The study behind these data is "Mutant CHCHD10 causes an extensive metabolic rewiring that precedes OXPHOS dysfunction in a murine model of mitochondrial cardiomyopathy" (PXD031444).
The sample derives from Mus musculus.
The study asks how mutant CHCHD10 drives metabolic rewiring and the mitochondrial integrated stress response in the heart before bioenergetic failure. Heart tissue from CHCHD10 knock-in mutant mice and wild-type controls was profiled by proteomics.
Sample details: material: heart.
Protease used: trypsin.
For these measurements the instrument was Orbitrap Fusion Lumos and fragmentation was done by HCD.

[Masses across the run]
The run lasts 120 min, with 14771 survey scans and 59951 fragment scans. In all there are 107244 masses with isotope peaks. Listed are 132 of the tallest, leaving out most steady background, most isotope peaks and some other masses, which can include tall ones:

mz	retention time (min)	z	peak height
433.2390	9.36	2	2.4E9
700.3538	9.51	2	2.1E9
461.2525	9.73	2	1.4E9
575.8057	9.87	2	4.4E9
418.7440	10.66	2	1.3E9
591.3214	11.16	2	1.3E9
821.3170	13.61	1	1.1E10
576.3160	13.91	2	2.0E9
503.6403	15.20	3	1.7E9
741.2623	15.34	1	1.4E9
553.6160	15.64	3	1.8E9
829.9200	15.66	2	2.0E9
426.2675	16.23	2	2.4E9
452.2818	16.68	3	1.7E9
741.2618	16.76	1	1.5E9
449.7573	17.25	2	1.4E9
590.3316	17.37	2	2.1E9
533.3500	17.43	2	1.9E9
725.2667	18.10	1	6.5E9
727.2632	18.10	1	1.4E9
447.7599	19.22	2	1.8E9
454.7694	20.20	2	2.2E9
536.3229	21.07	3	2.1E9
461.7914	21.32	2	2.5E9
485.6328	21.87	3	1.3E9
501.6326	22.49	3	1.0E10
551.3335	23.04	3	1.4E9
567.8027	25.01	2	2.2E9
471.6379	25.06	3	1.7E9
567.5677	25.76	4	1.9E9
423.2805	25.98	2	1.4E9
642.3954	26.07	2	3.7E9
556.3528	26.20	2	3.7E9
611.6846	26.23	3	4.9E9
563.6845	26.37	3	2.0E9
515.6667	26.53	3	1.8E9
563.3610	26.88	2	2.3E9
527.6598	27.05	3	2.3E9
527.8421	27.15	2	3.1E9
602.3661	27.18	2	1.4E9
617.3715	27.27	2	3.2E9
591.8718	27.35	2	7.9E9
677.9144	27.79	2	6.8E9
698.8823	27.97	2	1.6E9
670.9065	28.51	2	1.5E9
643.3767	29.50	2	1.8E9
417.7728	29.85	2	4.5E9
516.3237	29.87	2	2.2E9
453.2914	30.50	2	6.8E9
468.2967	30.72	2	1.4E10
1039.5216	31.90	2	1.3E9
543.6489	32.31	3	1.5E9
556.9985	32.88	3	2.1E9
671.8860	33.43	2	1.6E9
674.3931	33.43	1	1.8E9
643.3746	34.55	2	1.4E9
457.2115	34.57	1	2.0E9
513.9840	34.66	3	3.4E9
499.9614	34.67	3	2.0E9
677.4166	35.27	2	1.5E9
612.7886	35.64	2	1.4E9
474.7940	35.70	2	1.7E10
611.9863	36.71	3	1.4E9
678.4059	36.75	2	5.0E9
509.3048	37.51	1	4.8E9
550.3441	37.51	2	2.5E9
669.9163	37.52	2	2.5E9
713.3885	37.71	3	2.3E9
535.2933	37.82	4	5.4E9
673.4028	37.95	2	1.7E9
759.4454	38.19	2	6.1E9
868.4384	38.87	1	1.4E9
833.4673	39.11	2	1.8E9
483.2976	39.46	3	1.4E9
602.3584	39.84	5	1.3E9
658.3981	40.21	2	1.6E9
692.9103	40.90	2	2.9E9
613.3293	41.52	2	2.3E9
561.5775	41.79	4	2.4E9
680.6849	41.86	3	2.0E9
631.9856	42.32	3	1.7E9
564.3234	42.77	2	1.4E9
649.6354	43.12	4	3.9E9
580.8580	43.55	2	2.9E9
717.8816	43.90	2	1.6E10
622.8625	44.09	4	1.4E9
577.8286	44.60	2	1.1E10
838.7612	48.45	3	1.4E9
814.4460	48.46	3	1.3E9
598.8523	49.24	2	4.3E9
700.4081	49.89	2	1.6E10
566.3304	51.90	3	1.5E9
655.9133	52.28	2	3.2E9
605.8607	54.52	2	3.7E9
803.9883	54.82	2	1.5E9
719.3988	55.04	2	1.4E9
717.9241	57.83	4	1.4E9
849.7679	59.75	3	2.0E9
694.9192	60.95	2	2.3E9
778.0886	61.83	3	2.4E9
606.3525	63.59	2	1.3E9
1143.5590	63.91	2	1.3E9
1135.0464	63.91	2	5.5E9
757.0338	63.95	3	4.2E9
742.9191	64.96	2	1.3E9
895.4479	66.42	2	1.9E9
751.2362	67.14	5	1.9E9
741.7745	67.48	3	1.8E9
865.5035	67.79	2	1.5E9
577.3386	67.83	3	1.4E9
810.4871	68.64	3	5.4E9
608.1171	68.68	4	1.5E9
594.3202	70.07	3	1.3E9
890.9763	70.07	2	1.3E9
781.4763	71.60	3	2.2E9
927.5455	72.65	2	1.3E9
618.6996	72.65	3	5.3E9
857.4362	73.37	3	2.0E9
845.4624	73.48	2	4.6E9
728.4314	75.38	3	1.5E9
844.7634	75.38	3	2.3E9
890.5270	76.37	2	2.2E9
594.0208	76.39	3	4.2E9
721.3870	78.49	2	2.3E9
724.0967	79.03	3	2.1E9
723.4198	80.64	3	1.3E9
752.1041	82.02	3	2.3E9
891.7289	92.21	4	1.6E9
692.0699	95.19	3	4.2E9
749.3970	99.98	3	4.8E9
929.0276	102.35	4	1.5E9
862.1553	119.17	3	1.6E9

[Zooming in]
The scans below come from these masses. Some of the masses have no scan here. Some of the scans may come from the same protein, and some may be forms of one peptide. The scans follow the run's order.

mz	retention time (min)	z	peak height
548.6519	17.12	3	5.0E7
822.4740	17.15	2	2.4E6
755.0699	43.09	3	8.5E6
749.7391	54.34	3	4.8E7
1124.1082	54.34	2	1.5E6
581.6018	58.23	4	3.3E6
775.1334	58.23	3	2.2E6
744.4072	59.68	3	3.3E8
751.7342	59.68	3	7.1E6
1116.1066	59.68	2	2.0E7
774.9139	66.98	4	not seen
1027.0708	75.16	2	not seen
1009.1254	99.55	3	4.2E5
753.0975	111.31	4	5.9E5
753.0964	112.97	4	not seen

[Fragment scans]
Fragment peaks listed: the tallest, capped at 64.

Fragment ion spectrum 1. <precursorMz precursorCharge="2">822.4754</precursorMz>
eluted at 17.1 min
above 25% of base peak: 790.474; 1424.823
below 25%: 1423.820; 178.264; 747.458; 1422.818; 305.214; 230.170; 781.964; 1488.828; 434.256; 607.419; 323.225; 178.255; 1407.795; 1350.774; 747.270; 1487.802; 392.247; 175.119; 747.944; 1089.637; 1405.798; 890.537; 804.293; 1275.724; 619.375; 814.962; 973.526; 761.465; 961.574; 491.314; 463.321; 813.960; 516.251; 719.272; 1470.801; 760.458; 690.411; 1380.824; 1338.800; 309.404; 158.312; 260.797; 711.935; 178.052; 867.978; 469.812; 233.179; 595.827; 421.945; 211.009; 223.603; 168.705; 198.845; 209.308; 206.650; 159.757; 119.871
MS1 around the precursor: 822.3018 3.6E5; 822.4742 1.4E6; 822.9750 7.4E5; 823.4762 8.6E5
Fragment assignments: 175.119 y1, 607.419 y2, 392.247 b1, 491.314 b2, 619.375 b3, 690.411 b4, 890.537 y5-CH4SO, 961.574 y6-CH4SO, 1089.637 y7-CH4SO, 973.526 b7-CH4SO, 463.321 a2, 790.474 prec-CH4SO^2, 813.960 prec-NH3^2, 305.214 whole tag
Assignment: (tmtpro)-SVQAAM(ox)EK(tmtpro)R
Conf.: 90%
Other candidates: none

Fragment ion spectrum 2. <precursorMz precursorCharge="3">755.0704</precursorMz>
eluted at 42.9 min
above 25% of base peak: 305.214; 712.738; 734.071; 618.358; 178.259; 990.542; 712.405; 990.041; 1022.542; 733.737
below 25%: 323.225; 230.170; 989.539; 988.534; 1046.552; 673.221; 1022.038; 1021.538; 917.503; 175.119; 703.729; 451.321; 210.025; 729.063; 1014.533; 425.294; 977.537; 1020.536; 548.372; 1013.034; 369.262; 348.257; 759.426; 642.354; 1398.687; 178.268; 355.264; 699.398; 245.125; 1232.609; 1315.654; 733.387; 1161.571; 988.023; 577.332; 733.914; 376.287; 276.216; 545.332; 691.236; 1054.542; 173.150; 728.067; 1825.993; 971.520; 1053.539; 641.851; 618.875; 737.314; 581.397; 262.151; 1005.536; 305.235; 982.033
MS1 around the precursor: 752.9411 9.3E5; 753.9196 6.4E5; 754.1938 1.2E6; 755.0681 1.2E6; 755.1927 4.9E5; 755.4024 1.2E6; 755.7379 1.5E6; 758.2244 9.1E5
Fragment assignments: 175.119 y1, 262.151 y2, 618.358 y6, 733.387 y7, 917.503 y9, 1046.552 y10, 1161.571 y11, 1232.609 y12, 369.262 b1^2, 245.125 y2-NH3, 1315.654 y13-CH4SO, 733.737 prec-CH4SO^3, 305.214 whole tag, 734.071 prec-CH4SO^3 13C
Assignment: (tmtpro)-K(tmtpro)M(ox)M(ox)ADEALDSGLVSR
Conf.: 90%
Other candidates: none

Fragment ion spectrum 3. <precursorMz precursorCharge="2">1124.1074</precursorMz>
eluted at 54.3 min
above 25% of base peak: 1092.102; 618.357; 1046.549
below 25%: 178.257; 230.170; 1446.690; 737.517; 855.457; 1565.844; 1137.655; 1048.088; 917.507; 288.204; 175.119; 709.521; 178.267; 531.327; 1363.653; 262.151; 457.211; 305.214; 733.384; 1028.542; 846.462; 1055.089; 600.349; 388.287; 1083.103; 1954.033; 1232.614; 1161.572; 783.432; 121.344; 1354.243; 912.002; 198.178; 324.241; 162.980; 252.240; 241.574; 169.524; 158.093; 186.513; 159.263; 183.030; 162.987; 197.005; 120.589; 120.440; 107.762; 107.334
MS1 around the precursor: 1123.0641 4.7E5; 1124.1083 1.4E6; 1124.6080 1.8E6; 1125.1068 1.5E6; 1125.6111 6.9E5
Against scan 2, this peptide measures about 15.99 Da lighter. The peaks in common include scan 2's y1, y2, y6, y7, y9, y10, y11 and y12.
Fragment assignments: 175.119 y1, 262.151 y2, 531.327 y5, 618.357 y6, 733.384 y7, 846.462 y8, 917.507 y9, 1046.549 y10, 1161.572 y11, 1232.614 y12, 1363.653 y13, 737.517 b1, 158.093 y1-NH3, 600.349 y6-H2O, 1028.542 y10-H2O, 1446.690 y14-CH4SO, 1137.655 b5-CH4SO, 1565.844 b9-CH4SO, 709.521 a1, 1092.102 prec-CH4SO^2, 305.214 whole tag
Assignment: (tmtpro)-K(tmtpro)M(ox)MADEALDSGLVSR
Conf.: 90%
Other candidates: (tmtpro)-K(tmtpro)MM(ox)ADEALDSGLVSR 5%
Same sequence; the site is what is uncertain.

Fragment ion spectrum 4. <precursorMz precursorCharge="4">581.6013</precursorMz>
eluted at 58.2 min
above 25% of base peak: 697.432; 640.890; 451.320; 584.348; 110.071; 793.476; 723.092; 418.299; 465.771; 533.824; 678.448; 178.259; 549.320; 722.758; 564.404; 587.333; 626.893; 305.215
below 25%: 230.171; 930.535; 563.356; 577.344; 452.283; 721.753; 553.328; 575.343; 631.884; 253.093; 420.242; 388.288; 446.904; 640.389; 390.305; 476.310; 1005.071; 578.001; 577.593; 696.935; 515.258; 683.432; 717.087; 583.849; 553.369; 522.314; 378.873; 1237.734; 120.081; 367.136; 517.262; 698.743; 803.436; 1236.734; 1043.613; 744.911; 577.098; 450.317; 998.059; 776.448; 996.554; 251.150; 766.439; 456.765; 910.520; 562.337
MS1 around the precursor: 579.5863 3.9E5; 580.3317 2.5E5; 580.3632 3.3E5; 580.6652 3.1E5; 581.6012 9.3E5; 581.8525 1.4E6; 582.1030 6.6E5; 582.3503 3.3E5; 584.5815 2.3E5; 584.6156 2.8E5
Fragment assignments: 451.320 y1, 564.404 y2, 678.448 y3, 793.476 y4, 930.535 y5, 465.771 y5^2, 1043.613 y6, 522.314 y6^2, 420.242 b1, 476.310 b3^2, 533.824 b4^2, 584.348 b5^2, 640.890 b6^2, 697.432 b7^2, 549.320 b9^3, 587.333 b10^3, 776.448 y4-NH3, 456.765 y5-H2O^2, 575.343 b5-H2O^2, 631.884 b6-H2O^2, 577.098 prec-H2O^4, 577.344 prec-NH3^4, 251.150 internal-LH, 253.093 internal-HD, 367.136 internal-HDN, 110.071 imm H, 305.215 whole tag, 577.593 prec-NH3^4 13C
Assignment: (tmtpro)-DVK(tmtpro)DTILHDNLK(tmtpro)
Conf.: 99%
Other candidates: none

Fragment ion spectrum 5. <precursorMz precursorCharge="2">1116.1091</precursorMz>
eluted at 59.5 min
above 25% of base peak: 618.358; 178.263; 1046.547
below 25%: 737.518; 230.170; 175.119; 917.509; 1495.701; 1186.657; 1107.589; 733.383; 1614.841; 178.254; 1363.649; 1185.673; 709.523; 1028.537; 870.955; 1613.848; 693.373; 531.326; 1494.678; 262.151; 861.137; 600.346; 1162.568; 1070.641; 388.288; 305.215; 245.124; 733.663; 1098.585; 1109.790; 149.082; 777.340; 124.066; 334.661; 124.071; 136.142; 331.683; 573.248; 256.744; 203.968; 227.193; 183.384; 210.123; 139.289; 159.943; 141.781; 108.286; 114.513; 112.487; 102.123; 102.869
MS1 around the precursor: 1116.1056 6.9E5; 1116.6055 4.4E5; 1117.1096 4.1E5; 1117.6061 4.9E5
Compared with scan 3, the neutral mass is about 16.00 Da lighter. Shared peaks include that scan's y1, y2, y5, y6, y7, y9, y10 and y13.
Fragment assignments: 175.119 y1, 262.151 y2, 531.326 y5, 618.358 y6, 733.383 y7, 917.509 y9, 1046.547 y10, 1363.649 y13, 1494.678 y14, 737.518 b1, 1070.641 b4, 1185.673 b5, 693.373 b7^2, 1613.848 b9, 245.124 y2-NH3, 600.346 y6-H2O, 1028.537 y10-H2O, 870.955 b11-NH3^2, 709.523 a1, 1107.589 prec-NH3^2, 305.215 whole tag, 1614.841 b9 13C
Assignment: (tmtpro)-K(tmtpro)MMADEALDSGLVSR
Conf.: 99%
Other candidates: none

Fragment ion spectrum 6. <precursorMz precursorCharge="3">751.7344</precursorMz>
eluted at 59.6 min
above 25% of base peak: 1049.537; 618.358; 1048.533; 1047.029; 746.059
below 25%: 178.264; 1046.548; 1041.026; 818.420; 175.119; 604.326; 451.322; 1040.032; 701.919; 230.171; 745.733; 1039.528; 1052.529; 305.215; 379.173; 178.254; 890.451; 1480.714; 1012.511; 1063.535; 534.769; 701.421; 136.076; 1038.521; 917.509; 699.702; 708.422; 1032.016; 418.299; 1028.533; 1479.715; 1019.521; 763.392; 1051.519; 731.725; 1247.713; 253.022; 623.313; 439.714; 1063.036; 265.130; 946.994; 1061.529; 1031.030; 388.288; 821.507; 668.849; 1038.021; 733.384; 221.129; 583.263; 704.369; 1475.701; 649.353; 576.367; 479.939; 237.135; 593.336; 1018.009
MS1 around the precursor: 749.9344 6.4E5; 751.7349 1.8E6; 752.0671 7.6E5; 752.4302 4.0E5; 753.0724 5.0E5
Relative to scan 5, this peptide measures about 21.98 Da heavier. Shared peaks include scan 5's y1, y6, y7, y9 and y10. Moved by the same mass, divided by the ion's charge: that scan's b7^2 to 704.369.
Fragment assignments: 175.119 y1, 618.358 y6, 733.384 y7, 917.509 y9, 1046.548 y10, 604.326 b5^2, 668.849 b6^2, 704.369 b7^2, 818.420 b9^2, 890.451 b11^2, 946.994 b12^2, 1040.032 b14^2, 1028.533 y10-H2O, 1031.030 b14-H2O^2, 745.733 prec-H2O^3, 746.059 prec-NH3^3, 305.215 whole tag
Assignment: (tmtpro)-K(tmtpro)MMADEALDSGLVSR with a sodium ion in place of a proton (+21.982 Da); the site is not settled
Conf.: 90%
Other candidates: none

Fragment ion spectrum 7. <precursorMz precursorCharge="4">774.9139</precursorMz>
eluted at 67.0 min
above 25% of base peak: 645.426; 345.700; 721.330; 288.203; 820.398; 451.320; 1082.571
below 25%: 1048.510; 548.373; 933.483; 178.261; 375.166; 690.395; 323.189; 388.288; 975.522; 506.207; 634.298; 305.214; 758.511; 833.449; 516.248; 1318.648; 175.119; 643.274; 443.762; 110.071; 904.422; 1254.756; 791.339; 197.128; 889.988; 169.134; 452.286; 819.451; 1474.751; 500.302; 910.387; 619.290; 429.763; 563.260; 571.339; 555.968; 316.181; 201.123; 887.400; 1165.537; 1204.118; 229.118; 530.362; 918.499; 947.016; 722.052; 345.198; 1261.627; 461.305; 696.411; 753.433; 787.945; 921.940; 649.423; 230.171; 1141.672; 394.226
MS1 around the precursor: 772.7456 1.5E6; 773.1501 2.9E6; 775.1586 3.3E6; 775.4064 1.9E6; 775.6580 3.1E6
Fragment assignments: 175.119 y1, 288.203 y2, 563.260 y4, 634.298 y5, 721.330 y6, 820.398 y7, 933.483 y8, 1048.510 y9, 1261.627 y12, 1318.648 y13, 921.940 y18^2, 1204.118 y24^2, 690.395 b3, 345.700 b3^2, 394.226 b4^2, 443.762 b5^2, 500.302 b6^2, 1141.672 b8, 571.339 b8^2, 1254.756 b9, 696.411 b10^2, 753.433 b12^2, 833.449 b13^2, 555.968 b13^3, 889.988 b14^2, 918.499 b15^2, 947.016 b16^2, 975.522 b17^2, 1082.571 b19^2, 722.052 b19^3, 516.248 y9-NH3^2, 169.134 internal-PV-CO, 197.128 internal-PV, 201.123 internal-DL-CO, 229.118 internal-DL, 452.286 internal-PVIAA, 530.362 internal-PK(tmtpro), 110.071 imm H, 305.214 whole tag
Assignment: C(cam)PK(tmtpro)PVIAAIHGGC(cam)IGGGVDLVSAC(cam)DIR
Conf.: 90%
Other candidates: none

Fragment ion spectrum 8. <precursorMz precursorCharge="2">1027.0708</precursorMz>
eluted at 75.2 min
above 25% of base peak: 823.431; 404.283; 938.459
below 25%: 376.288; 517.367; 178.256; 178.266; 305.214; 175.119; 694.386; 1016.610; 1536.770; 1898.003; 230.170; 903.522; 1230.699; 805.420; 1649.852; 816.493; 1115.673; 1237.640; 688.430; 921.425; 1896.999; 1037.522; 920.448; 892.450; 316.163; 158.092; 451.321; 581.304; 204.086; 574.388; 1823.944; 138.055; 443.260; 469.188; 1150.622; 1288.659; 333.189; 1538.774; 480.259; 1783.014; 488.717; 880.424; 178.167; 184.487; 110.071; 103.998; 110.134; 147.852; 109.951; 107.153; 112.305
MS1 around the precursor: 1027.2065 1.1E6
Fragment assignments: 175.119 y1, 333.189 y3, 480.259 y4, 581.304 y5, 694.386 y6, 823.431 y7, 938.459 y8, 1037.522 y9, 1150.622 y10, 1237.640 y11, 1536.770 y14, 1649.852 y15, 404.283 b1, 517.367 b2, 574.388 b3, 688.430 b4, 816.493 b5, 903.522 b6, 1016.610 b7, 1115.673 b8, 1230.699 b9, 158.092 y1-NH3, 316.163 y3-NH3, 805.420 y7-H2O, 920.448 y8-H2O, 921.425 y8-NH3, 376.288 a1, 305.214 whole tag
Assignment: (tmtpro)-VIGNQSLVN(deam)ELTFSAR
Conf.: 99%
Other candidates: none

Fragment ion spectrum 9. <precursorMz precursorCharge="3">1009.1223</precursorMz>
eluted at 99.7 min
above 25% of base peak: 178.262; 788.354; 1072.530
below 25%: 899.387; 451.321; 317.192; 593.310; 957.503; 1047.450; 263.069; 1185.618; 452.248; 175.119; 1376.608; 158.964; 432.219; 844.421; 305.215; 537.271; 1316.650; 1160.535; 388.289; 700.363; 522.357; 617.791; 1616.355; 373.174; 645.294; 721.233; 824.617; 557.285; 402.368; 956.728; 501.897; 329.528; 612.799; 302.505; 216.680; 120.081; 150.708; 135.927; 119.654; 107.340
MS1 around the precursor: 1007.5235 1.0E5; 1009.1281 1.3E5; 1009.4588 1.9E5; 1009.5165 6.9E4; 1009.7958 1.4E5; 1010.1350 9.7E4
Fragment assignments: 175.119 y1, 317.192 y3, 432.219 y4, 788.354 y8, 1047.450 y10, 1160.535 y11, 645.294 y12^2, 1376.608 y13, 452.248 b1, 700.363 b3, 844.421 b5, 957.503 b6, 1072.530 b7, 1185.618 b8, 1316.650 b9, 899.387 y9-NH3, 263.069 internal-DM(ox), 373.174 internal-SGID, 120.081 imm F, 305.215 whole tag
Assignment: (tmtpro)-M(ox)FTSGIDLMDM(ox)ASELMQPSGDDAAR
Conf.: 90%
Other candidates: (tmtpro)-M(ox)FTSGIDLM(ox)DMASELMQPSGDDAAR 10%
Same sequence; the site is what is uncertain.

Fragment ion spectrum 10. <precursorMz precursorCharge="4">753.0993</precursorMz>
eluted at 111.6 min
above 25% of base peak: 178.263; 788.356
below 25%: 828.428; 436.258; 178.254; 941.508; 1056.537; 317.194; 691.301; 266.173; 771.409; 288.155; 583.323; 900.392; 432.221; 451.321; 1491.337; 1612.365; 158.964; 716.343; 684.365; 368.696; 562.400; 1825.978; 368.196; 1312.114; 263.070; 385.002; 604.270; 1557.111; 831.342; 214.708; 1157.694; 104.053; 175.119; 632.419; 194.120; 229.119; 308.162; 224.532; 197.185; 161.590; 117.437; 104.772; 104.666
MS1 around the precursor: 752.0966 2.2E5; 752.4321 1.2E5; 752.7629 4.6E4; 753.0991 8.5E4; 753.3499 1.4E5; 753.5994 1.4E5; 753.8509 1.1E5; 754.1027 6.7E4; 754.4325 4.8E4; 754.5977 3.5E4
Compared with scan 9, the neutral mass is about 15.98 Da lighter. The peaks in common include scan 9's y1, y3, y4 and y8. Moved by the same mass: that scan's b5 to 828.428, b6 to 941.508, b7 to 1056.537.
Fragment assignments: 175.119 y1, 317.194 y3, 432.221 y4, 604.270 y6, 691.301 y7, 788.356 y8, 436.258 b1, 583.323 b2, 684.365 b3, 771.409 b4, 828.428 b5, 941.508 b6, 1056.537 b7, 229.119 internal-ID, 263.070 internal-M(ox)D, 104.053 imm M
Assignment: (tmtpro)-MFTSGIDLM(ox)DMASELMQPSGDDAAR
Conf.: 55%
Other candidates: (tmtpro)-MFTSGIDLMDMASELM(ox)QPSGDDAAR 35%; (tmtpro)-MFTSGIDLMDM(ox)ASELMQPSGDDAAR 10%
Same sequence; the site is what is uncertain.

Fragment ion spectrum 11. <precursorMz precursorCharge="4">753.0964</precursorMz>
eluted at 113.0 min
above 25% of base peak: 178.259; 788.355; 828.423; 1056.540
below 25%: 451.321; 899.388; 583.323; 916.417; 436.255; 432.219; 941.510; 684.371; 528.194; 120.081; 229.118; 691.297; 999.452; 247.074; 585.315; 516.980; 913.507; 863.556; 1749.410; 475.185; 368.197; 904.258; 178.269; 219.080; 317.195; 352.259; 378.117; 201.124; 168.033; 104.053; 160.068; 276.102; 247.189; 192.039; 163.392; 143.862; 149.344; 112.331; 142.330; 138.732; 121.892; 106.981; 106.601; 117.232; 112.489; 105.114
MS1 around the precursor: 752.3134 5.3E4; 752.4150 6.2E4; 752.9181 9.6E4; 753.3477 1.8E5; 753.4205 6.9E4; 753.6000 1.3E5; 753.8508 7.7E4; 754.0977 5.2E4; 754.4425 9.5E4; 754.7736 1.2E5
Fragment assignments: 317.195 y3, 432.219 y4, 691.297 y7, 788.355 y8, 916.417 y9, 436.255 b1, 583.323 b2, 684.371 b3, 828.423 b5, 941.510 b6, 1056.540 b7, 899.388 y9-NH3, 999.452 y10-CH4SO, 201.124 internal-ID-CO, 219.080 internal-MD-CO, 229.118 internal-ID, 247.074 internal-MD, 276.102 internal-M(ox)Q, 378.117 internal-MDM, 475.185 internal-DLMD, 104.053 imm M, 120.081 imm F
Assignment: (tmtpro)-MFTSGIDLMDMASELM(ox)QPSGDDAAR
Conf.: 40%
Other candidates: (tmtpro)-MFTSGIDLMDM(ox)ASELMQPSGDDAAR 25%; (tmtpro)-MFTSGIDLM(ox)DMASELMQPSGDDAAR 20%
Same sequence; the site is what is uncertain.

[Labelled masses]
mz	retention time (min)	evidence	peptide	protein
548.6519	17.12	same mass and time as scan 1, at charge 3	(tmtpro)-SVQAAM(ox)EK(tmtpro)R	Ech1
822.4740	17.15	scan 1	(tmtpro)-SVQAAM(ox)EK(tmtpro)R	Ech1
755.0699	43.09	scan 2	(tmtpro)-K(tmtpro)M(ox)M(ox)ADEALDSGLVSR	Ech1
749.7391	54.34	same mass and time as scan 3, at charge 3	(tmtpro)-K(tmtpro)M(ox)MADEALDSGLVSR (site uncertain)	Ech1
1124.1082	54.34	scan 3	(tmtpro)-K(tmtpro)M(ox)MADEALDSGLVSR (site uncertain)	Ech1
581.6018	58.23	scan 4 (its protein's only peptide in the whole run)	(tmtpro)-DVK(tmtpro)DTILHDNLK(tmtpro)	Gna13 (rests on one peptide)
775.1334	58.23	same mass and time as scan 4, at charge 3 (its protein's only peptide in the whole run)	(tmtpro)-DVK(tmtpro)DTILHDNLK(tmtpro)	Gna13 (rests on one peptide)
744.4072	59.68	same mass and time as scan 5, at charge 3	(tmtpro)-K(tmtpro)MMADEALDSGLVSR	Ech1
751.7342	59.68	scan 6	(tmtpro)-K(tmtpro)MMADEALDSGLVSR plus a sodium ion in place of a proton (+21.982 Da), site not determined	Ech1
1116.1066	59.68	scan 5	(tmtpro)-K(tmtpro)MMADEALDSGLVSR	Ech1
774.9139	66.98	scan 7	C(cam)PK(tmtpro)PVIAAIHGGC(cam)IGGGVDLVSAC(cam)DIR	Ech1
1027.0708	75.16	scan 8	(tmtpro)-VIGNQSLVN(deam)ELTFSAR	Ech1
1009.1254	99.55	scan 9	(tmtpro)-M(ox)FTSGIDLMDM(ox)ASELMQPSGDDAAR (site uncertain)	Ech1
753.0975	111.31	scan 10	(tmtpro)-MFTSGIDLM(ox)DMASELMQPSGDDAAR (site uncertain)	Ech1
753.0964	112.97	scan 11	(tmtpro)-MFTSGIDLMDMASELM(ox)QPSGDDAAR (site uncertain)	Ech1

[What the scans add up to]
- Scans 1, 2, 3, 5, 6, 7, 8, 9, 10 and 11: 5 peptides of Delta(3,5)-Delta(2,4)-dienoyl-CoA isomerase, mitochondrial (Ech1, O35459). These scans cover residues 112-136, 158-184, 214-244 and 309-317 of its 327 residues.